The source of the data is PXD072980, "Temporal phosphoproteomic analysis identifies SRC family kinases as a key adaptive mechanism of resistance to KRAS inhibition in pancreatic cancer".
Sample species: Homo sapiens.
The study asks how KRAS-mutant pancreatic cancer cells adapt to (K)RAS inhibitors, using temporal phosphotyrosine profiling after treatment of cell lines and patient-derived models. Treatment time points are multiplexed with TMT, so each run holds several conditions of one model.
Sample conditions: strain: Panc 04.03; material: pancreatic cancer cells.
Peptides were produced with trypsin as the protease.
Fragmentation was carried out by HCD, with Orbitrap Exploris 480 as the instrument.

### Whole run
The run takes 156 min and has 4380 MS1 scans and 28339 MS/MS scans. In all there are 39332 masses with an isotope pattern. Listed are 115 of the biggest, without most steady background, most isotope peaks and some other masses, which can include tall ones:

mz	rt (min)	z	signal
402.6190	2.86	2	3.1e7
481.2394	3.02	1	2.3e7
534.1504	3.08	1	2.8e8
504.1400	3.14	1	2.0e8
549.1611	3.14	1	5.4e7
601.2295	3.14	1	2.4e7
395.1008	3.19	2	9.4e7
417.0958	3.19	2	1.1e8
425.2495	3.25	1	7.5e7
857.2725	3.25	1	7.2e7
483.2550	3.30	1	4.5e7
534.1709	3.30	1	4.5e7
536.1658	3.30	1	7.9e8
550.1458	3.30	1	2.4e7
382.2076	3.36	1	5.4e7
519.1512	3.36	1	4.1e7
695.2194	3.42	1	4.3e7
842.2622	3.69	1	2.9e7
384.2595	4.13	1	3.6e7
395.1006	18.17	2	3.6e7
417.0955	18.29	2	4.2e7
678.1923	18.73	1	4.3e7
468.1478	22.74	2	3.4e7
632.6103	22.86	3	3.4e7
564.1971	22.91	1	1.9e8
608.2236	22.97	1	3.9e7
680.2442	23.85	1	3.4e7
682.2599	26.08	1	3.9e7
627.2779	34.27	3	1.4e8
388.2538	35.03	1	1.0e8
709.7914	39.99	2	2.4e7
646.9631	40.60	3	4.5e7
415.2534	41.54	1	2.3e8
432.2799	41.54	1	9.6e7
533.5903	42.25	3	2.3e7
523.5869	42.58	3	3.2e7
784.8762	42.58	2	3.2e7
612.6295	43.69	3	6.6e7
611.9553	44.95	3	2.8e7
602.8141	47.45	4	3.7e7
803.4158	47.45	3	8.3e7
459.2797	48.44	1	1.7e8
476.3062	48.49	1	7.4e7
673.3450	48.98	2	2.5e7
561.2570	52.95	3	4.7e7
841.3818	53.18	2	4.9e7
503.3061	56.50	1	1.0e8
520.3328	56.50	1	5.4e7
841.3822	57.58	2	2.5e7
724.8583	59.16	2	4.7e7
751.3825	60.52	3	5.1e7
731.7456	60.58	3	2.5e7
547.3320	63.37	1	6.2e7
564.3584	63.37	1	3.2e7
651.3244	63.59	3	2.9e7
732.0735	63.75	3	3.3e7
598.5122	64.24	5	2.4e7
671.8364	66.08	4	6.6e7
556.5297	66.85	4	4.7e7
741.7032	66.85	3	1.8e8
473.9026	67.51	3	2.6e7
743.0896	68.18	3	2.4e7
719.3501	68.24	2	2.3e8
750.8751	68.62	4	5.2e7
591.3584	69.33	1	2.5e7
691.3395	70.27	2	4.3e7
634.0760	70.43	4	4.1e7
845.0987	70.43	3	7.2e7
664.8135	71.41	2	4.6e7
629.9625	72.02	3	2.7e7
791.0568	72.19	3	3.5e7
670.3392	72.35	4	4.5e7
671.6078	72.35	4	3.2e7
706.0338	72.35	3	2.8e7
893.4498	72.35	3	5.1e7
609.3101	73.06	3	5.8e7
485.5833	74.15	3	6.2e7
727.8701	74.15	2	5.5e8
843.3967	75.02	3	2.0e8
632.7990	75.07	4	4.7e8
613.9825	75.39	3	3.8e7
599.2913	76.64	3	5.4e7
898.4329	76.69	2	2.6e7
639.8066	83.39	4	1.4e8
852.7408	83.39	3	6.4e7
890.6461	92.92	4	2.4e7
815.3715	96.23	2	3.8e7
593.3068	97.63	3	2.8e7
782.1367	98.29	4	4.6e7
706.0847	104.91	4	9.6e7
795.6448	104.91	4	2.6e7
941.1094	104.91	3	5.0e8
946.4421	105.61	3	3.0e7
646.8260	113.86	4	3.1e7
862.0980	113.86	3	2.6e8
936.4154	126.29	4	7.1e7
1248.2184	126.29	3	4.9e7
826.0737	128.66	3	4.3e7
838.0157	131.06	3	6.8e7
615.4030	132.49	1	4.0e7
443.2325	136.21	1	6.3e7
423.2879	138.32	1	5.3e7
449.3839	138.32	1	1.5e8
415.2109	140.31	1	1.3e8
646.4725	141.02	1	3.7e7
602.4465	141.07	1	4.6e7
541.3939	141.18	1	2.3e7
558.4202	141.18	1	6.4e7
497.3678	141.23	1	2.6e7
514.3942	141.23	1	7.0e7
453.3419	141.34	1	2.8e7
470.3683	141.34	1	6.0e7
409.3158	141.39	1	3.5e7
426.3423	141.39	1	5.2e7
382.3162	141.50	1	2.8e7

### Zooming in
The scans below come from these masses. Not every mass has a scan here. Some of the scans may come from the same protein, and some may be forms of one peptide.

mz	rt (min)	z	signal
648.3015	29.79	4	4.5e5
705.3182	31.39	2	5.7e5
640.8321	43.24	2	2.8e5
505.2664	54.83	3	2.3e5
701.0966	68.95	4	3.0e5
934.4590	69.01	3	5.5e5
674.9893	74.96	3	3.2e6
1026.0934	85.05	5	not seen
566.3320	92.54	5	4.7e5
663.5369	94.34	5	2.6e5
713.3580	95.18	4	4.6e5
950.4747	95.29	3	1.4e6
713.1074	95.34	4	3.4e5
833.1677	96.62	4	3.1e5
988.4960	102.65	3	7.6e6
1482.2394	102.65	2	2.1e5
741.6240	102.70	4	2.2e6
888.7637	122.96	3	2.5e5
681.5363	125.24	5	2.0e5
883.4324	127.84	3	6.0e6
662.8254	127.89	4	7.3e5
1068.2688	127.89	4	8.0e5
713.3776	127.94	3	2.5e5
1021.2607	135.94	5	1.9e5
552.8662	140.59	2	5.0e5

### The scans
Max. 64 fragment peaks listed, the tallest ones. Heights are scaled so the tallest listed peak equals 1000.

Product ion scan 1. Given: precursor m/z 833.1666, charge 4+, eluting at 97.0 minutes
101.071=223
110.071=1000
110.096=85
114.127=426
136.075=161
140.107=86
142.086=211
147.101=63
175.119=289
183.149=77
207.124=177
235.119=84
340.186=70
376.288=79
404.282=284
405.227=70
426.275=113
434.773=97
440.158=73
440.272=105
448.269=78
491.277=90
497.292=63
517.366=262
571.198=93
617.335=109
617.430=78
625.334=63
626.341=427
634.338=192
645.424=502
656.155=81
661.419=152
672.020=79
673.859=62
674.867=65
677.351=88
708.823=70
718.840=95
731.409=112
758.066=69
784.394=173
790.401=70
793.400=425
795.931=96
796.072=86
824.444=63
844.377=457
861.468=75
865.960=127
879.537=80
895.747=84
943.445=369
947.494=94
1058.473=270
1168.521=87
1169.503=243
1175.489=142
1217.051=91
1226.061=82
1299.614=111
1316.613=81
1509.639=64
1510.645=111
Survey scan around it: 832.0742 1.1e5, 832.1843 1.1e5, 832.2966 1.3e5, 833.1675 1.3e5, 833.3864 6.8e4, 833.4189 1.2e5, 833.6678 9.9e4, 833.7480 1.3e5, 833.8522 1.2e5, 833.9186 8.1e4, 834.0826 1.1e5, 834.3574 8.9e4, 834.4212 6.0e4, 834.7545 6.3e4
Ion assignments: 175.119 = y1 +R | 404.282 = b1 +(+304.21)-V | 517.366 = b2 +I | 645.424 = b3 +Q | 879.537 = b5 +PH | 440.272 = b5(2+) | 497.292 = b7(2+) +GG | 626.341 = b10(2+) +GSN | 674.867 = b11(2+) +P | 731.409 = b12(2+) +L | 795.931 = b13(2+) +E | 824.444 = b14(2+) +G | 672.020 = b17(3+) +TQH | 1217.051 = y22-NH3(2+) | 617.335 = b10-H2O(2+) | 865.960 = b15-H2O(2+) | 376.288 = a1 | 617.430 = a3 | 207.124 = int PH-CO | 235.119 = int PH | 340.186 = int PLE | 440.158 = int VPY(+79.97) | 101.071 = immonium Q | 110.071 = immonium H | 136.075 = immonium Y
Peptide candidates: {"(+304.21)-VIQPHGGGSNPLEGTQHLQDVPY(+79.97)VM(+15.99)VR isolated at M+1": "90%"}

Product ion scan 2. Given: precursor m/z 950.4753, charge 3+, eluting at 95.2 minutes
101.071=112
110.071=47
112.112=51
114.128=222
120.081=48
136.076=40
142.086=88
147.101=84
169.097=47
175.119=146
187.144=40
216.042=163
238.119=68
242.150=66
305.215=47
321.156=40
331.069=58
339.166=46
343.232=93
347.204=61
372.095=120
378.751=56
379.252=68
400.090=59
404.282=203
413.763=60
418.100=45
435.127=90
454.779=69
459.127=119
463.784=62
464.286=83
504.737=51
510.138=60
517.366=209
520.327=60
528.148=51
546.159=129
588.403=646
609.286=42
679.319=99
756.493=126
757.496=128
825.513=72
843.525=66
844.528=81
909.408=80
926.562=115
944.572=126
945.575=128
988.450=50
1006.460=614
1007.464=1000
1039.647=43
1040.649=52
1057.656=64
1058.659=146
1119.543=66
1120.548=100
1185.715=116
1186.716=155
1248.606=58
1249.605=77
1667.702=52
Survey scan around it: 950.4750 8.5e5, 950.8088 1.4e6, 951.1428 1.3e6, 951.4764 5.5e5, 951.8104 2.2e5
Ion assignments: 175.119 = y1 +R | 347.204 = y3 +TA | 679.319 = y6 +NSM | 909.408 = y8 +TE | 1006.460 = y9 +P | 1119.543 = y10 +I | 404.282 = b1 +(+304.21)-V | 517.366 = b2 +L | 588.403 = b3 +A | 756.493 = b5 +PA | 843.525 = b6 +S | 944.572 = b7 +T | 1057.656 = b8 +L | 1185.715 = b9 +Q | 988.450 = y9-H2O | 825.513 = b6-H2O | 926.562 = b7-H2O | 1039.647 = b8-H2O | 400.090 = int SSY(+79.97)-H2O | 418.100 = int SSY(+79.97) | 459.127 = int SY(+79.97)Q | 546.159 = int QSSY(+79.97) | 101.071 = immonium Q | 136.076 = immonium Y | 216.042 = immonium Y(ph) | 305.215 = intact tag | 945.575 = b7+i | 1040.649 = b8-H2O+i | 1186.716 = b9+i
Peptide candidates: {"(+304.21)-VLAPASTLQSSY(+79.97)QIPTENSMTAR": "80%", "(+304.21)-VLAPASTLQSS(+79.97)YQIPTENSMTAR": "10%", "(+304.21)-VLAPASTLQS(+79.97)SYQIPTENSMTAR": "10%"}
The fragments leave the site open.

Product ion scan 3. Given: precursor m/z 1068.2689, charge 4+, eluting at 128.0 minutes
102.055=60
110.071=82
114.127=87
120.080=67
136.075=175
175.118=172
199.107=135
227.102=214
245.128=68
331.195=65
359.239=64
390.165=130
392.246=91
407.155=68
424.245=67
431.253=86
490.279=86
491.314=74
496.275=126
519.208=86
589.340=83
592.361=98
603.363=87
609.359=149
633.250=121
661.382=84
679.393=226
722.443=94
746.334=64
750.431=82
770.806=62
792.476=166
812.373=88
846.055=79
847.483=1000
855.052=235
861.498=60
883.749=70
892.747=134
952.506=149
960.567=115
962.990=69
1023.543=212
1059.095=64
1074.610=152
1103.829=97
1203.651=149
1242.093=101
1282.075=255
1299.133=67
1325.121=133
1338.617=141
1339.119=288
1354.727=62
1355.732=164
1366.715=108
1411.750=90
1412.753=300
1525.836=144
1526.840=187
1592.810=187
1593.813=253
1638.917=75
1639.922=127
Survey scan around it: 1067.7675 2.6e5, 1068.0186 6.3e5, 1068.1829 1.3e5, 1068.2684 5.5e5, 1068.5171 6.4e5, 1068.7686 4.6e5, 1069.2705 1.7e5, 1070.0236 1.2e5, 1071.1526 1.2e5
Ion assignments: 175.118 = y1 +R | 359.239 = y3 +AI | 490.279 = y4 +M | 603.363 = y5 +I | 750.431 = y6 +F | 847.483 = y7 +P | 424.245 = y7(2+) | 960.567 = y8 +L | 1074.610 = y9 +N | 1203.651 = y10 +E | 1366.715 = y11 +Y | 1592.810 = y13 +PE | 392.246 = b1 +(+304.21)-S | 491.314 = b2 +V | 592.361 = b3 +T | 679.393 = b4 +S | 792.476 = b5 +L | 952.506 = b6 +C(+57.02) | 1023.543 = b7 +A | 962.990 = b14(2+) | 1282.075 = b18(2+) | 855.052 = b18(3+) | 1338.617 = b19(2+) +I | 892.747 = b19(3+) | 661.382 = b4-H2O | 199.107 = int PE-CO | 227.102 = int PE | 245.128 = int PF | 390.165 = int PEY | 407.155 = int YEN | 519.208 = int PEYE | 633.250 = int PEYEN | 746.334 = int PEYENI | 102.055 = immonium E | 110.071 = immonium H | 120.080 = immonium F | 136.075 = immonium Y | 1339.119 = b19(2+)+i | 1593.813 = y13+i
Peptide candidates: {"(+304.21)-SVTSLC(+57.02)APEYENIRHY(+79.97)EEIPEYENLPFIMAIR isolated at M+2": "80%", "(+304.21)-SVTSLC(+57.02)APEY(+79.97)ENIRHYEEIPEYENLPFIMAIR isolated at M+2": "20%"}
The fragments leave the site open.

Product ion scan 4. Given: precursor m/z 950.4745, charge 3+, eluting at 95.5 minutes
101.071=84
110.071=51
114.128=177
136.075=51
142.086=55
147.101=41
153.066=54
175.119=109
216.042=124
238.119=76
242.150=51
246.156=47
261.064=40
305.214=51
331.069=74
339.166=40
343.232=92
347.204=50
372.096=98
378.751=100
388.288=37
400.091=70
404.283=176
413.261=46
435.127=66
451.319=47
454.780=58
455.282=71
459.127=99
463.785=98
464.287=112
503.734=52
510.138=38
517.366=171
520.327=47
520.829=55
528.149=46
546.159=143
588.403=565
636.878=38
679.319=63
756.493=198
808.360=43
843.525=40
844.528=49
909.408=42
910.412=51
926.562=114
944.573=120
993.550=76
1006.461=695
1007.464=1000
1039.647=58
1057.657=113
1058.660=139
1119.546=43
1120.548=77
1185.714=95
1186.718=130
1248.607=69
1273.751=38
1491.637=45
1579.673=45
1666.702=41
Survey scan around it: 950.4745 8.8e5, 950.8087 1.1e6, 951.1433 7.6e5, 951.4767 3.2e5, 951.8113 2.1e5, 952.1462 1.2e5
Ion assignments: 175.119 = y1 +R | 246.156 = y2 +A | 347.204 = y3 +T | 679.319 = y6 +NSM | 808.360 = y7 +E | 909.408 = y8 +T | 1006.461 = y9 +P | 503.734 = y9(2+) | 1119.546 = y10 +I | 404.283 = b1 +(+304.21)-V | 517.366 = b2 +L | 588.403 = b3 +A | 756.493 = b5 +PA | 843.525 = b6 +S | 944.573 = b7 +T | 1057.657 = b8 +L | 1185.714 = b9 +Q | 926.562 = b7-H2O | 1039.647 = b8-H2O | 242.150 = int LQ | 331.069 = int SY(+79.97) | 372.096 = int Y(+79.97)Q | 459.127 = int SY(+79.97)Q | 546.159 = int QSSY(+79.97) | 101.071 = immonium Q | 136.075 = immonium Y | 216.042 = immonium Y(ph) | 305.214 = intact tag | 1058.660 = b8+i | 1186.718 = b9+i
Peptide candidates: {"(+304.21)-VLAPASTLQSSY(+79.97)QIPTENSMTAR": "90%", "(+304.21)-VLAPASTLQSS(+79.97)YQIPTENSMTAR": "5%"}
The fragments leave the site open.

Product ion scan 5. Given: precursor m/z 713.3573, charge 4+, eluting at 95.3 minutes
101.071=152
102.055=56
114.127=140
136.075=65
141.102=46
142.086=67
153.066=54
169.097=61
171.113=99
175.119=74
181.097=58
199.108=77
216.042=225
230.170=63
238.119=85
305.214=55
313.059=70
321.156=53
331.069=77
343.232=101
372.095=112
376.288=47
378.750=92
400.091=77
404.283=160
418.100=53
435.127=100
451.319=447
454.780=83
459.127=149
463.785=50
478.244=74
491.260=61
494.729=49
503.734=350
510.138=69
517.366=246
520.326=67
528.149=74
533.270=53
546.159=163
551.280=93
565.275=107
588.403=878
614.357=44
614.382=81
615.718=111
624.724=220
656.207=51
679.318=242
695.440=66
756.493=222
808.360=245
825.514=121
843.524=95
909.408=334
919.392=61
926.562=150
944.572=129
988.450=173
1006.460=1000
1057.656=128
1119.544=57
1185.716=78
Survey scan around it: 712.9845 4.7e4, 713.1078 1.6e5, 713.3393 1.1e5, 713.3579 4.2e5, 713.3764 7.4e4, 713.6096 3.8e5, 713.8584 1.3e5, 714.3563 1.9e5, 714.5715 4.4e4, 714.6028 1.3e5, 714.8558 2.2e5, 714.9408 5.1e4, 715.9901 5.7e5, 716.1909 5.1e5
Ion assignments: 175.119 = y1 +R | 478.244 = y4 +MTA | 565.275 = y5 +S | 679.318 = y6 +N | 808.360 = y7 +E | 909.408 = y8 +T | 1006.460 = y9 +P | 503.734 = y9(2+) | 1119.544 = y10 +I | 404.283 = b1 +(+304.21)-V | 517.366 = b2 +L | 588.403 = b3 +A | 756.493 = b5 +PA | 843.524 = b6 +S | 944.572 = b7 +T | 1057.656 = b8 +L | 1185.716 = b9 +Q | 988.450 = y9-H2O | 494.729 = y9-H2O(2+) | 825.514 = b6-H2O | 926.562 = b7-H2O | 376.288 = a1 | 141.102 = int AP-CO | 169.097 = int AP | 171.113 = int PT-CO | 181.097 = int PT-H2O | 199.108 = int PT | 313.059 = int SY(+79.97)-H2O | 331.069 = int SY(+79.97) | 372.095 = int Y(+79.97)Q | 400.091 = int SSY(+79.97)-H2O | 418.100 = int SSY(+79.97) | 459.127 = int SY(+79.97)Q | 546.159 = int QSSY(+79.97) | 101.071 = immonium Q | 102.055 = immonium E | 136.075 = immonium Y | 216.042 = immonium Y(ph) | 305.214 = intact tag
Peptide candidates: {"(+304.21)-VLAPASTLQSSY(+79.97)QIPTENSMTAR isolated at M+1": "75%", "(+304.21)-VLAPASTLQSS(+79.97)YQIPTENSMTAR isolated at M+1": "10%", "(+304.21)-VLAPASTLQS(+79.97)SYQIPTENSMTAR isolated at M+1": "10%"}
The fragments leave the site open.

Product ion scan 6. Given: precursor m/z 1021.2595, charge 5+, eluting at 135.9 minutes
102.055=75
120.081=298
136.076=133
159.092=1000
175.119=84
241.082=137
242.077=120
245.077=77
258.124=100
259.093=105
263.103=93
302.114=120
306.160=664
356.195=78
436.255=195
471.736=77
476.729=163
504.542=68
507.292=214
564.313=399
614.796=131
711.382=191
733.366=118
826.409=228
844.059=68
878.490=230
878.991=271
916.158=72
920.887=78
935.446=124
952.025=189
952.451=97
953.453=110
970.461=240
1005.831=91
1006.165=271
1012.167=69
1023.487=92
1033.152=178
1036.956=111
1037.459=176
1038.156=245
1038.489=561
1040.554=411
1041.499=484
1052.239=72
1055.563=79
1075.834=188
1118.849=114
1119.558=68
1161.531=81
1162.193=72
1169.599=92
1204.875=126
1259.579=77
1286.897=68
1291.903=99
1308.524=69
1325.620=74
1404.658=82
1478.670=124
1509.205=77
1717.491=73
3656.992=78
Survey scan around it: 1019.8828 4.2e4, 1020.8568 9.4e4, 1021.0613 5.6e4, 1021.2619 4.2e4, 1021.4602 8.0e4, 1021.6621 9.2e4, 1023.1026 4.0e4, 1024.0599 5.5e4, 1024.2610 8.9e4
Ion assignments: none made
Peptide candidates: unidentified

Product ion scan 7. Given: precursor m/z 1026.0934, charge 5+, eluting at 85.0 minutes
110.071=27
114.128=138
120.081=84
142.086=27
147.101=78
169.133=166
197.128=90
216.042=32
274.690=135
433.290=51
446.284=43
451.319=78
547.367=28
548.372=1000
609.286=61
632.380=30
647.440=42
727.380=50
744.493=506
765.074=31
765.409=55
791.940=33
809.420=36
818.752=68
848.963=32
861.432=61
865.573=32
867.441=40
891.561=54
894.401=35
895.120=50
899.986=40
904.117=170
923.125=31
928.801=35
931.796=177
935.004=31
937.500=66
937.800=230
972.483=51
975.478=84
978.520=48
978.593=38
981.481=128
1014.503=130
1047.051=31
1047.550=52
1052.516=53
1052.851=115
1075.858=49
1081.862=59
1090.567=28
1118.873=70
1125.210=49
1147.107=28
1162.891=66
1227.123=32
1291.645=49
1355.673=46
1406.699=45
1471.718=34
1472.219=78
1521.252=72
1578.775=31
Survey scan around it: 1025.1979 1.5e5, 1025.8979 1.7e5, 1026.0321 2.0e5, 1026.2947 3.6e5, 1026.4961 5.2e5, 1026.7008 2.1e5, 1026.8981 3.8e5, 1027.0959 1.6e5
Ion assignments: 451.319 = y1 +K(+304.21) | 548.372 = y2 +P | 274.690 = y2(2+) | 647.440 = y3 +V | 744.493 = y4 +P | 891.561 = y5 +F | 446.284 = y5(2+) | 978.593 = y6 +S | 865.573 = b2 +(+304.21)-QK(+304.21) | 433.290 = b2(2+) | 632.380 = b6(2+) | 791.940 = b9(2+) +TSM | 848.963 = b10(2+) +N | 935.004 = b12(2+) +TA | 978.520 = b13(2+) +S | 1047.051 = b14(2+) +H | 1090.567 = b15(2+) +S | 727.380 = b15(3+) | 1147.107 = b16(2+) +L | 765.074 = b16(3+) | 1227.123 = b17(2+) +C(+57.02) | 1291.645 = b18(2+) +E | 861.432 = b18(3+) | 1355.673 = b19(2+) +Q | 904.117 = b19(3+) | 937.800 = b20(3+) +T | 1471.718 = b21(2+) +M | 981.481 = b21(3+) | 1521.252 = b22(2+) +V | 1014.503 = b22(3+) | 1052.516 = b23(3+) +N | 169.133 = int PV-CO | 197.128 = int PV | 110.071 = immonium H | 120.081 = immonium F | 216.042 = immonium Y(ph) | 765.409 = b16(3+)+i | 1047.550 = b14(2+)+i | 1052.851 = b23(3+)+i | 1472.219 = b21(2+)+i
Peptide candidates: {"(+304.21)-QK(+304.21)PATETSMNTASHSLC(+57.02)EQTMVNSENTY(+79.97)SSGSSFPVPK(+304.21) isolated at M+1": "80%", "anything else": "20%"}

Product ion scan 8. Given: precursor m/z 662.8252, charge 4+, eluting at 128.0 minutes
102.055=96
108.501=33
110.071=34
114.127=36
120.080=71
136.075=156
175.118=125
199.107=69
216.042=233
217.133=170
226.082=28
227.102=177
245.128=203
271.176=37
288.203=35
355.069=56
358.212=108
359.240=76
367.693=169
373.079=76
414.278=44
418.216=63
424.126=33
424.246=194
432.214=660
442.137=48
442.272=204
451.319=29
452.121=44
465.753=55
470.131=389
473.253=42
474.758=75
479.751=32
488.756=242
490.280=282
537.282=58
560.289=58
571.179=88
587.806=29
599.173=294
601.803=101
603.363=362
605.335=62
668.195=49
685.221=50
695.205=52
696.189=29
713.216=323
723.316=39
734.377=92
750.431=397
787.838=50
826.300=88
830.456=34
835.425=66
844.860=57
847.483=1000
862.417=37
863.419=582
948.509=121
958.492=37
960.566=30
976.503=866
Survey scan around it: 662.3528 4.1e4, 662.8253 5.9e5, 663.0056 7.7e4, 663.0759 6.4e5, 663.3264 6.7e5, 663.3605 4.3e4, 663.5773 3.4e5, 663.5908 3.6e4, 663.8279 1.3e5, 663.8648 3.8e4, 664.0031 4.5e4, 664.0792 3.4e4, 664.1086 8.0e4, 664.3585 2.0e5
Ion assignments: 175.118 = y1 +R | 288.203 = y2 +I | 359.240 = y3 +A | 490.280 = y4 +M | 603.363 = y5 +I | 750.431 = y6 +F | 847.483 = y7 +P | 424.246 = y7(2+) | 960.566 = y8 +L | 442.272 = b1 +(+304.21)-H | 605.335 = b2 +Y | 734.377 = b3 +E | 367.693 = b3(2+) | 863.419 = b4 +E | 432.214 = b4(2+) | 976.503 = b5 +I | 488.756 = b5(2+) | 537.282 = b6(2+) +P | 601.803 = b7(2+) +E | 723.316 = b8(2+) +Y(+79.97) | 787.838 = b9(2+) +E | 844.860 = b10(2+) +N | 271.176 = y2-NH3 | 473.253 = y4-NH3 | 830.456 = y7-NH3 | 958.492 = b5-H2O | 479.751 = b5-H2O(2+) | 414.278 = a1 | 835.425 = a4 | 948.509 = a5 | 199.107 = int PE-CO | 217.133 = int PF-CO | 227.102 = int PE | 245.128 = int PF | 355.069 = int EY(+79.97)-H2O | 358.212 = int LPF | 373.079 = int EY(+79.97) | 452.121 = int PEY(+79.97)-H2O | 470.131 = int PEY(+79.97) | 560.289 = int PFIMA | 599.173 = int PEY(+79.97)E | 713.216 = int PEY(+79.97)EN | 826.300 = int PEY(+79.97)ENL | 102.055 = immonium E | 110.071 = immonium H | 120.080 = immonium F | 136.075 = immonium Y | 216.042 = immonium Y(ph)
Peptide candidates: {"(+304.21)-HYEEIPEY(+79.97)ENLPFIMAIR": "99%"}

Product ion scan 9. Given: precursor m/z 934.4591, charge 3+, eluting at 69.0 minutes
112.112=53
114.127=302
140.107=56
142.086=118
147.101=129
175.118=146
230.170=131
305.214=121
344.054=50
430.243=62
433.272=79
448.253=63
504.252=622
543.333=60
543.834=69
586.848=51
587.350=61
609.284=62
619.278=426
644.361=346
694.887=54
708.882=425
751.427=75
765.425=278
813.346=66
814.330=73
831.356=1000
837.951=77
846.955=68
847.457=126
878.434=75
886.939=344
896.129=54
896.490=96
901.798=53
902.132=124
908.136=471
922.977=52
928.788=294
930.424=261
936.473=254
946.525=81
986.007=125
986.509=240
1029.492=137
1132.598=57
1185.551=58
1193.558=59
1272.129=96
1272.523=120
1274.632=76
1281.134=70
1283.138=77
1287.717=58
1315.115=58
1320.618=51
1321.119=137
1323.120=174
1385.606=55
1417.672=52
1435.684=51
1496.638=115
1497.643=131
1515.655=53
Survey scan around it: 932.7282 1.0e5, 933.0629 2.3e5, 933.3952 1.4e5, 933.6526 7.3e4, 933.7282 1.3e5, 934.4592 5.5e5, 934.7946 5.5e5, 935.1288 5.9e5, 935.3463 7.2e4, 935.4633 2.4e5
Ion assignments: 175.118 = y1 +R | 504.252 = y4 +SQN | 619.278 = y5 +D | 831.356 = y7 +PD | 930.424 = y8 +V | 1029.492 = y9 +V | 1272.523 = y10 +Y(+79.97) | 1385.606 = y11 +I | 433.272 = b1 +(+304.21)-Q | 543.333 = b4(2+) +K(+304.21)GY | 586.848 = b5(2+) +S | 1287.717 = b6 +D | 644.361 = b6(2+) | 708.882 = b7(2+) +E | 765.425 = b8(2+) +I | 886.939 = b9(2+) +Y(+79.97) | 936.473 = b10(2+) +V | 986.007 = b11(2+) +V | 813.346 = y7-H2O | 814.330 = y7-NH3 | 1496.638 = y12-H2O | 901.798 = parent-H3PO4(3+) | 928.788 = parent-NH3(3+) | 305.214 = intact tag | 543.834 = b4(2+)+i | 587.350 = b5(2+)+i | 902.132 = parent-H3PO4(3+)+i | 986.509 = b11(2+)+i | 1497.643 = y12-H2O+i
Peptide candidates: {"(+304.21)-QK(+304.21)GYSDEIY(+79.97)VVPDDSQNR": "99%"}

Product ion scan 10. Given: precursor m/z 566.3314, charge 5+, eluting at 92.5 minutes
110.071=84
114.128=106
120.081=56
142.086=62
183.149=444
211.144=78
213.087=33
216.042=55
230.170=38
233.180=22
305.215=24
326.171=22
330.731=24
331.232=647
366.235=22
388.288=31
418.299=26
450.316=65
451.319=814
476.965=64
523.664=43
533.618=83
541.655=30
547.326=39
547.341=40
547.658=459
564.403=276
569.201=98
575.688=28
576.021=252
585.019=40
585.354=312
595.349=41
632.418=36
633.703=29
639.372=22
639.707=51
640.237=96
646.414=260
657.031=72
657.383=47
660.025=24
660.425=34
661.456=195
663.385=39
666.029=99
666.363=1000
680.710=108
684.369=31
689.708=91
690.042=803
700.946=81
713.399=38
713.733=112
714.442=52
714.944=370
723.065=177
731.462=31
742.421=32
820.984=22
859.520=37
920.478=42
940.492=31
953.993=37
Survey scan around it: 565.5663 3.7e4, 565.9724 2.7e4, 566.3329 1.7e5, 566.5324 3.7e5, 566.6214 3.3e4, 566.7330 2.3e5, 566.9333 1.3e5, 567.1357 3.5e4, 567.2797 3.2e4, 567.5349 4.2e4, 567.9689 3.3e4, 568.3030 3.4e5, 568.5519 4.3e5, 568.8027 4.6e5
Ion assignments: 451.319 = y1 +K(+304.21) | 564.403 = y2 +I | 661.456 = y3 +P | 331.232 = y3(2+) | 418.299 = b1 +(+304.21)-I | 547.341 = b2 +E | 660.425 = b3 +I | 731.462 = b4 +A | 859.520 = b5 +Q | 646.414 = b6(2+) +K(+304.21) | 714.944 = b7(2+) +H | 476.965 = b7(3+) | 820.984 = b9(2+) +PD | 547.658 = b9(3+) | 585.354 = b10(3+) +I | 666.363 = b11(3+) +Y(+79.97) | 690.042 = b12(3+) +A | 723.065 = b13(3+) +V | 183.149 = int PI-CO | 211.144 = int PI | 213.087 = int PD | 326.171 = int PDI | 569.201 = int PDIY(+79.97) | 640.237 = int PDIY(+79.97)A | 110.071 = immonium H | 216.042 = immonium Y(ph) | 305.215 = intact tag
Peptide candidates: {"(+304.21)-IEIAQK(+304.21)HPDIY(+79.97)AVPIK(+304.21)": "99%"}

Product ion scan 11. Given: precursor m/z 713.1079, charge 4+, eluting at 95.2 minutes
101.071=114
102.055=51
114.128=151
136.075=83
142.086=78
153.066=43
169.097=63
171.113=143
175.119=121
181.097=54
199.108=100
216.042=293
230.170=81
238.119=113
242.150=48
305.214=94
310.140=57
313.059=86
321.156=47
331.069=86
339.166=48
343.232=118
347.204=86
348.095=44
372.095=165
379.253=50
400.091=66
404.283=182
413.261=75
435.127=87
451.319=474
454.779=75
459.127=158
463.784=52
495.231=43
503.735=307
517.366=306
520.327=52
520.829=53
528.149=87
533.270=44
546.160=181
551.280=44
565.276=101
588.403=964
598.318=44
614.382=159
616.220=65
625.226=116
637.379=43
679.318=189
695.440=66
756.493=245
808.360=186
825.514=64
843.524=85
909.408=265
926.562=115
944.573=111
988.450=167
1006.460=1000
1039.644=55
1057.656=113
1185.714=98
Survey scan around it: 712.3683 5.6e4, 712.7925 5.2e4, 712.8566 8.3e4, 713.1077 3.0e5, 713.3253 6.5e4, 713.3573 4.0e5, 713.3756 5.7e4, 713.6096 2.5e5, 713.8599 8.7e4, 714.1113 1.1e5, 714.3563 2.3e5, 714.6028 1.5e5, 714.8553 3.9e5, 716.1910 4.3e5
The same neutral mass as scan 4, at another charge and at about the same time. The peaks in common include scan 4's b9, y1, y3, y6, y7, y8, y9 and y9(2+).
Ion assignments: 175.119 = y1 +R | 347.204 = y3 +TA | 565.276 = y5 +SM | 679.318 = y6 +N | 808.360 = y7 +E | 909.408 = y8 +T | 1006.460 = y9 +P | 503.735 = y9(2+) | 404.283 = b1 +(+304.21)-V | 517.366 = b2 +L | 588.403 = b3 +A | 756.493 = b5 +PA | 843.524 = b6 +S | 944.573 = b7 +T | 1057.656 = b8 +L | 1185.714 = b9 +Q | 988.450 = y9-H2O | 825.514 = b6-H2O | 926.562 = b7-H2O | 1039.644 = b8-H2O | 169.097 = int AP | 171.113 = int PT-CO | 181.097 = int PT-H2O | 199.108 = int PT | 242.150 = int LQ | 313.059 = int SY(+79.97)-H2O | 331.069 = int SY(+79.97) | 372.095 = int Y(+79.97)Q | 459.127 = int SY(+79.97)Q | 546.160 = int QSSY(+79.97) | 598.318 = int PASTLQ | 101.071 = immonium Q | 102.055 = immonium E | 136.075 = immonium Y | 216.042 = immonium Y(ph) | 305.214 = intact tag
Peptide candidates: {"(+304.21)-VLAPASTLQSSY(+79.97)QIPTENSMTAR": "70%", "(+304.21)-VLAPASTLQSS(+79.97)YQIPTENSMTAR": "15%", "(+304.21)-VLAPASTLQS(+79.97)SYQIPTENSMTAR": "10%"}
The fragments leave the site open.

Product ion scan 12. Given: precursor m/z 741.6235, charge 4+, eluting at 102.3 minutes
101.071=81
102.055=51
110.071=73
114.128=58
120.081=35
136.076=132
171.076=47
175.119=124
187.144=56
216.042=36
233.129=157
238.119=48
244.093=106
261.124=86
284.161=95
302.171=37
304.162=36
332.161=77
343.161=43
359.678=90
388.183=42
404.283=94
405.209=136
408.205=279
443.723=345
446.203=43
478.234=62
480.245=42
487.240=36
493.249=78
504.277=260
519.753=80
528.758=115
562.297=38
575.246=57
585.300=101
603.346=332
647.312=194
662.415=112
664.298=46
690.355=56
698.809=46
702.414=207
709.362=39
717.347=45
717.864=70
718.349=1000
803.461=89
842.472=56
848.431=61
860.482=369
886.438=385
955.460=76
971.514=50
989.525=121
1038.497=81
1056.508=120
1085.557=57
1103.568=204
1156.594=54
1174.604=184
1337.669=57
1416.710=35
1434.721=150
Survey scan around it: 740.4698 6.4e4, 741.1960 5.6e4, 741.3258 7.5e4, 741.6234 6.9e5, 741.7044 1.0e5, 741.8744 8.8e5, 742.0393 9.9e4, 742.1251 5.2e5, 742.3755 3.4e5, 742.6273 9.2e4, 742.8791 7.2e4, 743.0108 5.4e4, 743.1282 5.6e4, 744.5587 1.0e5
Ion assignments: 175.119 = y1 +R | 304.162 = y2 +E | 405.209 = y3 +T | 504.277 = y4 +V | 603.346 = y5 +V | 702.414 = y6 +V | 803.461 = y7 +T | 860.482 = y8 +G | 989.525 = y9 +E | 1103.568 = y10 +N | 1174.604 = y11 +A | 1337.669 = y12 +Y | 1434.721 = y13 +P | 717.864 = y13(2+) | 404.283 = b1 +(+304.21)-V | 647.312 = b2 +Y(+79.97) | 718.349 = b3 +A | 886.438 = b5 +PA | 388.183 = y3-NH3 | 842.472 = y8-H2O | 971.514 = y9-H2O | 1085.557 = y10-H2O | 1156.594 = y11-H2O | 1416.710 = y13-H2O | 955.460 = b6-H2O | 1056.508 = b7-H2O | 690.355 = a3 | 233.129 = int PY-CO | 244.093 = int DQ | 261.124 = int PY | 284.161 = int STL-H2O | 302.171 = int STL | 332.161 = int PYA | 343.161 = int VDQ | 446.203 = int PYAN | 575.246 = int PYANE | 101.071 = immonium Q | 102.055 = immonium E | 136.076 = immonium Y | 216.042 = immonium Y(ph)
Peptide candidates: {"(+304.21)-VY(+79.97)APASTLVDQPYANEGTVVVTER": "99%"}

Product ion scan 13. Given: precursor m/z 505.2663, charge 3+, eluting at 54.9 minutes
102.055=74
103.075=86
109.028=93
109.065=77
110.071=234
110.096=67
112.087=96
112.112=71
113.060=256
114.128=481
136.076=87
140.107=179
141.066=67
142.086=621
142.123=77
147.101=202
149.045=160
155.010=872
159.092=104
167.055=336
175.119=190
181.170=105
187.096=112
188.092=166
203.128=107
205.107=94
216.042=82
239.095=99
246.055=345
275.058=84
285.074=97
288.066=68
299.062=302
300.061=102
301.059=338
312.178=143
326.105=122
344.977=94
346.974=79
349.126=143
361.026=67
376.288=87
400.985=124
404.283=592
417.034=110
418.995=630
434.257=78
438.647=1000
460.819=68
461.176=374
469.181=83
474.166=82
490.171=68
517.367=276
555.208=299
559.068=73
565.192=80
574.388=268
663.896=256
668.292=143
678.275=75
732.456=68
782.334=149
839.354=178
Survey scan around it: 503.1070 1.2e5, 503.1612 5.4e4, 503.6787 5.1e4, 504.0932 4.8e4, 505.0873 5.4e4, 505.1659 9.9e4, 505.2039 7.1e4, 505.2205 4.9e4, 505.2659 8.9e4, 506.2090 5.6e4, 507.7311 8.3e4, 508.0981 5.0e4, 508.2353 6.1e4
Ion assignments: 175.119 = y1 +R | 312.178 = y2 +H | 555.208 = y3 +Y(+79.97) | 668.292 = y4 +L | 782.334 = y5 +N | 839.354 = y6 +G | 404.283 = b1 +(+304.21)-V | 517.367 = b2 +L | 574.388 = b3 +G | 732.456 = b5 +TG | 376.288 = a1 | 110.071 = immonium H | 112.087 = immonium R-NH3 | 136.076 = immonium Y | 216.042 = immonium Y(ph)
Peptide candidates: {"(+304.21)-VLGTGNLY(+79.97)HR": "99%"}

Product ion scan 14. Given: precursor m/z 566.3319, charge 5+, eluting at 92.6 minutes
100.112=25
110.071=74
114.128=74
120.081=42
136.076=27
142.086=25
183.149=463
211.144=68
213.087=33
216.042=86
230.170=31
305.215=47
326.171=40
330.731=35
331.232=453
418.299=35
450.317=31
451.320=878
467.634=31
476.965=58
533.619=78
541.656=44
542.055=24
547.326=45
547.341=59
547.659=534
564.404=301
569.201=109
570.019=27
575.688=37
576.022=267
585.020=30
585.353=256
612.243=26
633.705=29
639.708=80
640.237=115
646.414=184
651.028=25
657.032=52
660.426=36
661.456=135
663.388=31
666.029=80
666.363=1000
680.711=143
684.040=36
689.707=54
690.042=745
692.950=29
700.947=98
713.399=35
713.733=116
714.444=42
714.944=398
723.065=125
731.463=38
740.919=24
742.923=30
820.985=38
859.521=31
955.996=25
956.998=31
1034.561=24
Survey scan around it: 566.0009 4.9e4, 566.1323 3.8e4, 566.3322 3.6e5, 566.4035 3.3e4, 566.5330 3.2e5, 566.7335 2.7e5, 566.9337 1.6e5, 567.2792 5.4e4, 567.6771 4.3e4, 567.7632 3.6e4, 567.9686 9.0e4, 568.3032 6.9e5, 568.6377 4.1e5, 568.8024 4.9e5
The same precursor as scan 10 and at about the same time. Recurring here: that scan's b10(3+), b11(3+), b12(3+), b13(3+), y1, y2, y3 and y3(2+).
Ion assignments: 451.320 = y1 +K(+304.21) | 564.404 = y2 +I | 661.456 = y3 +P | 331.232 = y3(2+) | 418.299 = b1 +(+304.21)-I | 547.341 = b2 +E | 660.426 = b3 +I | 731.463 = b4 +A | 859.521 = b5 +Q | 646.414 = b6(2+) +K(+304.21) | 714.944 = b7(2+) +H | 476.965 = b7(3+) | 820.985 = b9(2+) +PD | 547.659 = b9(3+) | 585.353 = b10(3+) +I | 666.363 = b11(3+) +Y(+79.97) | 1034.561 = b12(2+) +A | 690.042 = b12(3+) | 723.065 = b13(3+) +V | 183.149 = int PI-CO | 211.144 = int PI | 213.087 = int PD | 326.171 = int PDI | 569.201 = int PDIY(+79.97) | 640.237 = int PDIY(+79.97)A | 110.071 = immonium H | 136.076 = immonium Y | 216.042 = immonium Y(ph) | 305.215 = intact tag
Peptide candidates: {"(+304.21)-IEIAQK(+304.21)HPDIY(+79.97)AVPIK(+304.21)": "99%"}

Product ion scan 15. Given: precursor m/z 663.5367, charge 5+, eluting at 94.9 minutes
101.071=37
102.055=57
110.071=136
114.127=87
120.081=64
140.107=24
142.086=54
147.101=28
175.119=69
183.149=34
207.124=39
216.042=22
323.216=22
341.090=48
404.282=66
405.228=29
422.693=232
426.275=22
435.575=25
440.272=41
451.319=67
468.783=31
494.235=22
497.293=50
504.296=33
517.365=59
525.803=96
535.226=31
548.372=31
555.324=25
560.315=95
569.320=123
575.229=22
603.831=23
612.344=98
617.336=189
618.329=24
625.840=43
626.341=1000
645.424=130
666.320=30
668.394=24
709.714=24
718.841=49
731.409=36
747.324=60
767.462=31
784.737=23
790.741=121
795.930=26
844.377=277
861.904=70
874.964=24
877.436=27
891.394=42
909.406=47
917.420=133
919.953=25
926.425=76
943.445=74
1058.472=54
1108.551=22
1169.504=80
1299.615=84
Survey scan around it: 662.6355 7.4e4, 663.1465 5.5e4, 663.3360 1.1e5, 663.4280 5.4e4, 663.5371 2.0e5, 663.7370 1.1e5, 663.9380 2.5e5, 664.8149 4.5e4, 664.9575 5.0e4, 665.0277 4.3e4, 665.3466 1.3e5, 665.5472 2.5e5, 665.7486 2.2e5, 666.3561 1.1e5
Ion assignments: 175.119 = y1 +R | 405.228 = y3 +MV | 504.296 = y4 +V | 747.324 = y5 +Y(+79.97) | 844.377 = y6 +P | 422.693 = y6(2+) | 943.445 = y7 +V | 1058.472 = y8 +D | 1299.615 = y10 +LQ | 718.841 = y11(2+) +H | 861.904 = y14(2+) +GTQ | 926.425 = y15(2+) +E | 404.282 = b1 +(+304.21)-V | 517.365 = b2 +I | 645.424 = b3 +Q | 440.272 = b5(2+) +PH | 468.783 = b6(2+) +G | 497.293 = b7(2+) +G | 525.803 = b8(2+) +G | 569.320 = b9(2+) +S | 626.341 = b10(2+) +N | 731.409 = b12(2+) +PL | 795.930 = b13(2+) +E | 874.964 = b15(2+) +GT | 709.714 = b18(3+) +QHL | 790.741 = b20(3+) +QD | 1169.504 = y9-NH3 | 917.420 = y15-H2O(2+) | 560.315 = b9-H2O(2+) | 617.336 = b10-H2O(2+) | 341.090 = int PY(+79.97) | 494.235 = int HLQD | 101.071 = immonium Q | 102.055 = immonium E | 110.071 = immonium H | 216.042 = immonium Y(ph)
Peptide candidates: {"(+304.21)-VIQPHGGGSNPLEGTQHLQDVPY(+79.97)VMVR isolated at M+1": "99%"}

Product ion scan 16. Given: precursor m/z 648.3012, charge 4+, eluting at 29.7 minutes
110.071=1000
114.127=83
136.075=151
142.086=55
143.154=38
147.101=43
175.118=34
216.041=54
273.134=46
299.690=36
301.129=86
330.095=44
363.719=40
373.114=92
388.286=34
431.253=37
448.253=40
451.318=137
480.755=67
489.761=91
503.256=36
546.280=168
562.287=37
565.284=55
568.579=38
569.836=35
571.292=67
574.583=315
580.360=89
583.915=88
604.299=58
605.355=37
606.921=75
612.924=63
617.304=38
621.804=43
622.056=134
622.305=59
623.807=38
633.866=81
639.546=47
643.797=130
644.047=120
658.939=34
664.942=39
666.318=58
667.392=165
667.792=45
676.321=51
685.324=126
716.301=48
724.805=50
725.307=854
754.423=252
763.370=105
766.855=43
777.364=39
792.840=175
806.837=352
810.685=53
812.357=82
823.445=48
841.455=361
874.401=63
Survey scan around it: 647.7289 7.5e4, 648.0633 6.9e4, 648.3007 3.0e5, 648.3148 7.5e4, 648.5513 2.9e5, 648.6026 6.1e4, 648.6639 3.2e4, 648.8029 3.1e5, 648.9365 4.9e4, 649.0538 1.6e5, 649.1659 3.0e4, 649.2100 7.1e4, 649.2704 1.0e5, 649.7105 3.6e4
Ion assignments: 451.318 = y1 +K(+304.21) | 580.360 = y2 +E | 667.392 = y3 +S | 754.423 = y4 +S | 841.455 = y5 +S | 489.761 = y6(2+) +H | 571.292 = y7(2+) +Y | 664.942 = y13(3+) | 299.690 = b2(2+) +(+304.21)-RH | 363.719 = b3(2+) +Q | 546.280 = b6(2+) +YSD | 667.792 = b7(2+) +Y(+79.97) | 725.307 = b8(2+) +D | 806.837 = b9(2+) +Y | 583.915 = b10(3+) +H | 612.924 = b11(3+) +S | 823.445 = y5-H2O | 480.755 = y6-H2O(2+) | 562.287 = y7-H2O(2+) | 716.301 = b8-H2O(2+) | 623.807 = parent-H3PO4(4+) | 643.797 = parent-H2O(4+) | 644.047 = parent-NH3(4+) | 273.134 = int YH-CO | 301.129 = int YH | 110.071 = immonium H | 136.075 = immonium Y | 216.041 = immonium Y(ph)
Peptide candidates: {"(+304.21)-RHQYSDY(+79.97)DYHSSSEK(+304.21)": "90%", "(+304.21)-RHQY(+79.97)SDYDYHSSSEK(+304.21)": "5%"}
The fragments leave the site open.

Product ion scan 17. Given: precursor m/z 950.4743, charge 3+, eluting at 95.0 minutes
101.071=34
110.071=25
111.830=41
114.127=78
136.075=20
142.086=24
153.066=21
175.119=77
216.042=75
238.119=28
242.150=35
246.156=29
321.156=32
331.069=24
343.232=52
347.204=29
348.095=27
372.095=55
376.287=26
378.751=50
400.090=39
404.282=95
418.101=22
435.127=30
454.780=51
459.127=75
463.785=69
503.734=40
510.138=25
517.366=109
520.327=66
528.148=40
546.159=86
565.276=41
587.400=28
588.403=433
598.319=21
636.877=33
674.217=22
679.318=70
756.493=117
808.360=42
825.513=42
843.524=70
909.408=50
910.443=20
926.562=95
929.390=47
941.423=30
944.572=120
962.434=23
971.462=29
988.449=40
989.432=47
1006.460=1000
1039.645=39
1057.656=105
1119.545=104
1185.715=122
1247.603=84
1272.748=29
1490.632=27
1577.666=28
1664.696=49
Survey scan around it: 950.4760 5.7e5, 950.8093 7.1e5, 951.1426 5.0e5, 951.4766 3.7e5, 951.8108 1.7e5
The same precursor as scan 4. Shared peaks include scan 4's y2, y3, y6, y7, y8, y9, y9(2+) and y10.
Ion assignments: 175.119 = y1 +R | 246.156 = y2 +A | 347.204 = y3 +T | 565.276 = y5 +SM | 679.318 = y6 +N | 808.360 = y7 +E | 909.408 = y8 +T | 1006.460 = y9 +P | 503.734 = y9(2+) | 1119.545 = y10 +I | 1247.603 = y11 +Q | 1490.632 = y12 +Y(+79.97) | 1577.666 = y13 +S | 1664.696 = y14 +S | 404.282 = b1 +(+304.21)-V | 517.366 = b2 +L | 588.403 = b3 +A | 756.493 = b5 +PA | 843.524 = b6 +S | 944.572 = b7 +T | 1057.656 = b8 +L | 1185.715 = b9 +Q | 1272.748 = b10 +S | 988.449 = y9-H2O | 989.432 = y9-NH3 | 825.513 = b6-H2O | 926.562 = b7-H2O | 1039.645 = b8-H2O | 376.287 = a1 | 242.150 = int LQ | 331.069 = int SY(+79.97) | 372.095 = int Y(+79.97)Q | 400.090 = int SSY(+79.97)-H2O | 418.101 = int SSY(+79.97) | 459.127 = int SY(+79.97)Q | 546.159 = int QSSY(+79.97) | 598.319 = int PASTLQ | 101.071 = immonium Q | 136.075 = immonium Y | 216.042 = immonium Y(ph)
Peptide candidates: {"(+304.21)-VLAPASTLQSSY(+79.97)QIPTENSMTAR": "99%"}

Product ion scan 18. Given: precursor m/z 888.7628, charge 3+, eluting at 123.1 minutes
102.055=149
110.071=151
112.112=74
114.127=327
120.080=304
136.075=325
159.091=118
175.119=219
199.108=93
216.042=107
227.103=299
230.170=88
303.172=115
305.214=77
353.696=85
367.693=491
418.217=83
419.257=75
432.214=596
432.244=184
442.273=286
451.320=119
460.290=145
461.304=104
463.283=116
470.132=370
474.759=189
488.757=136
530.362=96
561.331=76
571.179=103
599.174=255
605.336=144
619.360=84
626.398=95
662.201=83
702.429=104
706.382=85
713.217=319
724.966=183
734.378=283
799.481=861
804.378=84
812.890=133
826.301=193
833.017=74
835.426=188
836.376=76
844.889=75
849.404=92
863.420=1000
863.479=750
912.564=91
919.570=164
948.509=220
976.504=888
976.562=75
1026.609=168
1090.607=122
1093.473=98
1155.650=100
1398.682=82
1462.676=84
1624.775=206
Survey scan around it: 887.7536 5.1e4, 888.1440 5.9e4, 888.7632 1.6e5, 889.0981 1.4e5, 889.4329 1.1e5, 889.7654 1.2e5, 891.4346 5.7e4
Against scan 8, the neutral mass is about 15.99 Da heavier. Recurring here: scan 8's b2, b3, b3(2+), b4, b4(2+), b5, b5(2+) and y1. Shifted by that mass, divided by the ion's charge: that scan's y5 to 619.360, y7 to 863.479, y7(2+) to 432.244, y8 to 976.562.
Ion assignments: 175.119 = y1 +R | 619.360 = y5 | 863.479 = y7 +PF | 432.244 = y7(2+) | 976.562 = y8 +L | 1090.607 = y9 +N | 1462.676 = y11 +Y(+79.97)E | 844.889 = y13(2+) +PE | 442.273 = b1 +(+304.21)-H | 605.336 = b2 +Y | 303.172 = b2(2+) | 734.378 = b3 +E | 367.693 = b3(2+) | 863.420 = b4 +E | 432.214 = b4(2+) | 976.504 = b5 +I | 488.757 = b5(2+) | 702.429 = y6-CH4SO | 799.481 = y7-CH4SO | 912.564 = y8-CH4SO | 1026.609 = y9-CH4SO | 1155.650 = y10-CH4SO | 1398.682 = y11-CH4SO | 1624.775 = y13-CH4SO | 812.890 = y13-CH4SO(2+) | 836.376 = y13-NH3(2+) | 706.382 = a3 | 835.426 = a4 | 948.509 = a5 | 199.108 = int PE-CO | 227.103 = int PE | 470.132 = int PEY(+79.97) | 599.174 = int PEY(+79.97)E | 713.217 = int PEY(+79.97)EN | 826.301 = int PEY(+79.97)ENL | 102.055 = immonium E | 110.071 = immonium H | 120.080 = immonium F | 136.075 = immonium Y | 216.042 = immonium Y(ph) | 305.214 = intact tag
Peptide candidates: {"(+304.21)-HYEEIPEY(+79.97)ENLPFIM(+15.99)AIR": "99%"}

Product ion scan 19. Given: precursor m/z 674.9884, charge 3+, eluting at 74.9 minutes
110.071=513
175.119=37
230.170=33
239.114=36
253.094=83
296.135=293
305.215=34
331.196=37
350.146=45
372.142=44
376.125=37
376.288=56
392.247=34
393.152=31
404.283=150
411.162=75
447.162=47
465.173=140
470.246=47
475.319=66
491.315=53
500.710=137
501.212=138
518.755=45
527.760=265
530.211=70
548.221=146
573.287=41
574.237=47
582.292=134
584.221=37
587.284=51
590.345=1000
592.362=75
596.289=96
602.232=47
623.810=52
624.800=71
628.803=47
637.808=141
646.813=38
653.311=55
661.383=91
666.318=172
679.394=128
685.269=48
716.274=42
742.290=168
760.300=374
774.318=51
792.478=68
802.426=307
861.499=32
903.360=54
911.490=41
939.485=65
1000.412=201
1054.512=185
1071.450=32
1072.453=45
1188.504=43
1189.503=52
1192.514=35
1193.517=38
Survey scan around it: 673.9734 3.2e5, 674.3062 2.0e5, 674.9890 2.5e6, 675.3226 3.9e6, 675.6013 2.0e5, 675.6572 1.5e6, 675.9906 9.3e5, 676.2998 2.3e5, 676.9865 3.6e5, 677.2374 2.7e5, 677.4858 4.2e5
Ion assignments: 175.119 = y1 +R | 774.318 = y5 | 903.360 = y6 +E | 1000.412 = y7 +P | 500.710 = y7(2+) | 1071.450 = y8 +A | 392.247 = b1 +(+304.21)-S | 491.315 = b2 +V | 592.362 = b3 +T | 679.394 = b4 +S | 792.478 = b5 +L | 661.383 = b4-H2O | 305.215 = intact tag | 501.212 = y7(2+)+i
Peptide candidates: {"(+304.21)-SVTSLC(+57.02)APEY(+79.97)ENIR": "90%"}

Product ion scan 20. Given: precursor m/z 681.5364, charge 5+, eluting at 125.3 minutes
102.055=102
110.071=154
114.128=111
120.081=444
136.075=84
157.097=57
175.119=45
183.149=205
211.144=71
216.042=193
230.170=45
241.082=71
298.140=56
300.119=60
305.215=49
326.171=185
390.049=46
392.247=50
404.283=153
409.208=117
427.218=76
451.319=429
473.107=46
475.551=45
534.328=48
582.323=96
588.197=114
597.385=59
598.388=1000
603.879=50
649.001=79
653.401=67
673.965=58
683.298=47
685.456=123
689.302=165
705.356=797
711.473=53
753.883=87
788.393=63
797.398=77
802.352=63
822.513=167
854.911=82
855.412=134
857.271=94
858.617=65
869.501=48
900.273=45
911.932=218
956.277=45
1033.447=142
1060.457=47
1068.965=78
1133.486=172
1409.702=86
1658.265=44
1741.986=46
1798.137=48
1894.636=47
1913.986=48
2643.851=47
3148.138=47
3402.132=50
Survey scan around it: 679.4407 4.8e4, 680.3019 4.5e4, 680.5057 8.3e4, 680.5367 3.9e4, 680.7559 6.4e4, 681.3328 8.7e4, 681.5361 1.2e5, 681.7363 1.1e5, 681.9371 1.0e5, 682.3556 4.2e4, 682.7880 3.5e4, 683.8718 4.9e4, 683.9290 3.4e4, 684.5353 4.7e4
Ion assignments: 451.319 = y1 +K(+304.21) | 598.388 = y2 +F | 711.473 = y3 +I | 404.283 = b1 +(+304.21)-V | 685.456 = b4 +PLA | 822.513 = b5 +H | 582.323 = b8(2+) +PED | 1409.702 = b10 +MD | 705.356 = b10(2+) | 753.883 = b11(2+) +P | 797.398 = b12(2+) +S | 854.911 = b13(2+) +D | 911.932 = b14(2+) +N | 1033.447 = b15(2+) +Y(+79.97) | 1068.965 = b16(2+) +A | 1133.486 = b17(2+) +E | 788.393 = b12-H2O(2+) | 1060.457 = b16-NH3(2+) | 183.149 = int PL-CO | 211.144 = int PL | 298.140 = int AEP | 300.119 = int DPS | 326.171 = int PID | 427.218 = int PIDT | 473.107 = int DNY(+79.97) | 588.197 = int PEDMD | 102.055 = immonium E | 110.071 = immonium H | 120.081 = immonium F | 136.075 = immonium Y | 216.042 = immonium Y(ph) | 305.215 = intact tag | 855.412 = b13(2+)+i
Peptide candidates: {"(+304.21)-VPLAHPEDMDPSDNY(+79.97)AEPIDTIFK(+304.21) isolated at M+1": "99%"}

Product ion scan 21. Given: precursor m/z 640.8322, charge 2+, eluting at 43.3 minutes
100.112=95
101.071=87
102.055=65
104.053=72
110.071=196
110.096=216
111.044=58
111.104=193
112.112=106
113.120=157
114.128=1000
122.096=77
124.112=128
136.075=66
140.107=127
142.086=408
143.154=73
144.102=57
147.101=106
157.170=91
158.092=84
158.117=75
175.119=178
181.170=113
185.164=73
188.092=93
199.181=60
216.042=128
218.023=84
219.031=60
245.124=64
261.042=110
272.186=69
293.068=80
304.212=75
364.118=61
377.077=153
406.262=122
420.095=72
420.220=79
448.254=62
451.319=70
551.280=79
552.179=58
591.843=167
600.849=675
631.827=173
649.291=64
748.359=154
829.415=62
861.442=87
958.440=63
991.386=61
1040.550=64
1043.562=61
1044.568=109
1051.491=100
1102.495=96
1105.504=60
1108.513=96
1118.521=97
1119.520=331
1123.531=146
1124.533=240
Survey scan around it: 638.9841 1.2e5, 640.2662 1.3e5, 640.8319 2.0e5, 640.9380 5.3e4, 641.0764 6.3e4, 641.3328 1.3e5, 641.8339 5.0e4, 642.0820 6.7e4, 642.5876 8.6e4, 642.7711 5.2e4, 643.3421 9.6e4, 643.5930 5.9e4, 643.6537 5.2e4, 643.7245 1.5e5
Ion assignments: 175.119 = y1 +R | 420.220 = y4 +SAS | 406.262 = b1 +(+304.21)-T | 649.291 = b2 +Y(+79.97) | 748.359 = b3 +V | 861.442 = b4 +I | 158.092 = y1-NH3 | 245.124 = y2-NH3 | 591.843 = parent-H3PO4(2+) | 631.827 = parent-H2O(2+) | 136.075 = immonium Y | 216.042 = immonium Y(ph)
Peptide candidates: {"(+304.21)-TY(+79.97)VISASR": "90%"}

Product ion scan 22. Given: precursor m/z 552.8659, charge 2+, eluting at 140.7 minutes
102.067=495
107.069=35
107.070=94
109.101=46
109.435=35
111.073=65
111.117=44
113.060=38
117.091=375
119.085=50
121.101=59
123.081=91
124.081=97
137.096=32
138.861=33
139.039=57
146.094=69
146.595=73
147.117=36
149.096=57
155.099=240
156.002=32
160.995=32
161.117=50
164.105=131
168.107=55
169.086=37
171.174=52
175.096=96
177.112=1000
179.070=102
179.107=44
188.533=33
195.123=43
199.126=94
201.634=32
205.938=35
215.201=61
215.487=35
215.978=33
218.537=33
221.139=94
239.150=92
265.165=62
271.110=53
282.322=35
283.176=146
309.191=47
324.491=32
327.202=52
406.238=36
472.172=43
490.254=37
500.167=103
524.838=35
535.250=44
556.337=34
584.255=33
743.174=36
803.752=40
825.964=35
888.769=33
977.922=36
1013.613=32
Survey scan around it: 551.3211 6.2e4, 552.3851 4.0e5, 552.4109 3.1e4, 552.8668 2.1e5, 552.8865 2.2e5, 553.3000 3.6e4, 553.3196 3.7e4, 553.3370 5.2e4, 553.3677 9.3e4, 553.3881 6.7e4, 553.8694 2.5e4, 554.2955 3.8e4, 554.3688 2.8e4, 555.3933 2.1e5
Ion assignments: none made
Peptide candidates: unidentified

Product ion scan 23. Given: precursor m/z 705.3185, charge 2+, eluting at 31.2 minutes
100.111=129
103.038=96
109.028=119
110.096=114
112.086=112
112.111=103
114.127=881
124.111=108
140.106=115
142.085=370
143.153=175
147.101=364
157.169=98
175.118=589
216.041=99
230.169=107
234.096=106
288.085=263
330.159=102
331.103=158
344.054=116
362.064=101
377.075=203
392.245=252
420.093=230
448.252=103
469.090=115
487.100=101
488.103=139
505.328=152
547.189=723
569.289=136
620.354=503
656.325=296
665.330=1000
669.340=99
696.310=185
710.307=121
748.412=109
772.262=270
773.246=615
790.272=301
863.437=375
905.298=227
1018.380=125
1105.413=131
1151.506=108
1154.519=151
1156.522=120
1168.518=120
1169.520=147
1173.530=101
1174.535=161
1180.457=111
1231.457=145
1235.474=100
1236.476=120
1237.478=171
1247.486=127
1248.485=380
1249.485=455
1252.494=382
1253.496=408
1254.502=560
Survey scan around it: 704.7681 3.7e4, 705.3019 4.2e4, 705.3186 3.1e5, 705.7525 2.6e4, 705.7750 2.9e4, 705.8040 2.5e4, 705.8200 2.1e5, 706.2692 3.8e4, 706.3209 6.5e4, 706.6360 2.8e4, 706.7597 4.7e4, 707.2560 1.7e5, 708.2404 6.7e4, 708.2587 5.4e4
Ion assignments: 175.118 = y1 +R | 547.189 = y3 +Y(+79.97)E | 790.272 = y5 +QD | 905.298 = y6 +D | 1018.380 = y7 +I | 392.245 = b1 +(+304.21)-S | 505.328 = b2 +I | 620.354 = b3 +D | 748.412 = b4 +Q | 863.437 = b5 +D | 772.262 = y5-H2O | 773.246 = y5-NH3 | 656.325 = parent-H3PO4(2+) | 696.310 = parent-H2O(2+) | 488.103 = int DY(+79.97)E | 112.086 = immonium R-NH3 | 216.041 = immonium Y(ph)
Peptide candidates: {"(+304.21)-SIDQDY(+79.97)ER": "99%"}

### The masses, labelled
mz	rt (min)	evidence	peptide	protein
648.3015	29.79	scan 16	(+304.21)-RHQYSDY(+79.97)DYHSSSEK(+304.21) (site uncertain)	TJP2
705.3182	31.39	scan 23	(+304.21)-SIDQDY(+79.97)ER	TJP2
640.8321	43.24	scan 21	(+304.21)-TY(+79.97)VISASR	KIF14
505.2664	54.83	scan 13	(+304.21)-VLGTGNLY(+79.97)HR	KIF14
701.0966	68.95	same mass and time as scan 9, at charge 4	(+304.21)-QK(+304.21)GYSDEIY(+79.97)VVPDDSQNR	ARHGAP5
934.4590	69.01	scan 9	(+304.21)-QK(+304.21)GYSDEIY(+79.97)VVPDDSQNR	ARHGAP5
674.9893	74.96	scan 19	(+304.21)-SVTSLC(+57.02)APEY(+79.97)ENIR	FGD6
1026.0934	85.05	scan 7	(+304.21)-QK(+304.21)PATETSMNTASHSLC(+57.02)EQTMVNSENTY(+79.97)SSGSSFPVPK(+304.21) isolated at M+1 (uncertain)	DSG2, if the peptide is right
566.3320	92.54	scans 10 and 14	(+304.21)-IEIAQK(+304.21)HPDIY(+79.97)AVPIK(+304.21)	TJP2
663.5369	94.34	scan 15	(+304.21)-VIQPHGGGSNPLEGTQHLQDVPY(+79.97)VMVR isolated at M+1	DSG2
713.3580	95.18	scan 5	(+304.21)-VLAPASTLQSSY(+79.97)QIPTENSMTAR isolated at M+1 (site uncertain)	DSG2
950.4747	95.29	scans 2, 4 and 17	(+304.21)-VLAPASTLQSSY(+79.97)QIPTENSMTAR	DSG2
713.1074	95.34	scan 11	(+304.21)-VLAPASTLQSSY(+79.97)QIPTENSMTAR (site uncertain)	DSG2
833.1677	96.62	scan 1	(+304.21)-VIQPHGGGSNPLEGTQHLQDVPY(+79.97)VM(+15.99)VR isolated at M+1	DSG2
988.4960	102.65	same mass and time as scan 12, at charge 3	(+304.21)-VY(+79.97)APASTLVDQPYANEGTVVVTER	DSG2
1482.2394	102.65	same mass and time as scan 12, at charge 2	(+304.21)-VY(+79.97)APASTLVDQPYANEGTVVVTER	DSG2
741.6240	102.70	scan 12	(+304.21)-VY(+79.97)APASTLVDQPYANEGTVVVTER	DSG2
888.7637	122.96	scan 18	(+304.21)-HYEEIPEY(+79.97)ENLPFIM(+15.99)AIR	FGD6
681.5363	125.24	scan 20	(+304.21)-VPLAHPEDMDPSDNY(+79.97)AEPIDTIFK(+304.21) isolated at M+1	ARHGAP5
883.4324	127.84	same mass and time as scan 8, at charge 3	(+304.21)-HYEEIPEY(+79.97)ENLPFIMAIR	FGD6
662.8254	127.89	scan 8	(+304.21)-HYEEIPEY(+79.97)ENLPFIMAIR	FGD6
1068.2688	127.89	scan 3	(+304.21)-SVTSLC(+57.02)APEYENIRHY(+79.97)EEIPEYENLPFIMAIR isolated at M+2 (site uncertain)	FGD6
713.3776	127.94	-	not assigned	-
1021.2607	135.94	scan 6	not assigned	-
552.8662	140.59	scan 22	not assigned	-

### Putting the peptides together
- Scans 1, 2, 4, 5, 11, 12, 15 and 17: 3 peptides of Desmoglein-2 (DSG2, Q14126). These scans cover residues 967-1017 and 1050-1072 of its 1118 residues. Scan 7 may belong here too.
- Scans 3, 8, 18 and 19: 3 peptides of FYVE, RhoGEF and PH domain-containing protein 6 (FGD6, Q6ZV73). These scans cover residues 739-770 of its 1430 residues.
- Scans 9 and 20: 2 peptides of Rho GTPase-activating protein 5 (ARHGAP5, Q13017). These scans cover residues 1077-1118 of its 1502 residues.
- Scans 10, 14, 16 and 23: 3 peptides of Tight junction protein 2 (TJP2, Q9UDY2). These scans cover residues 244-251, 420-434 and 1108-1123 of its 1190 residues.
- Scans 13 and 21: 2 peptides of Kinesin-like protein KIF14 (KIF14, Q15058). These scans cover residues 66-73 and 248-257 of its 1648 residues.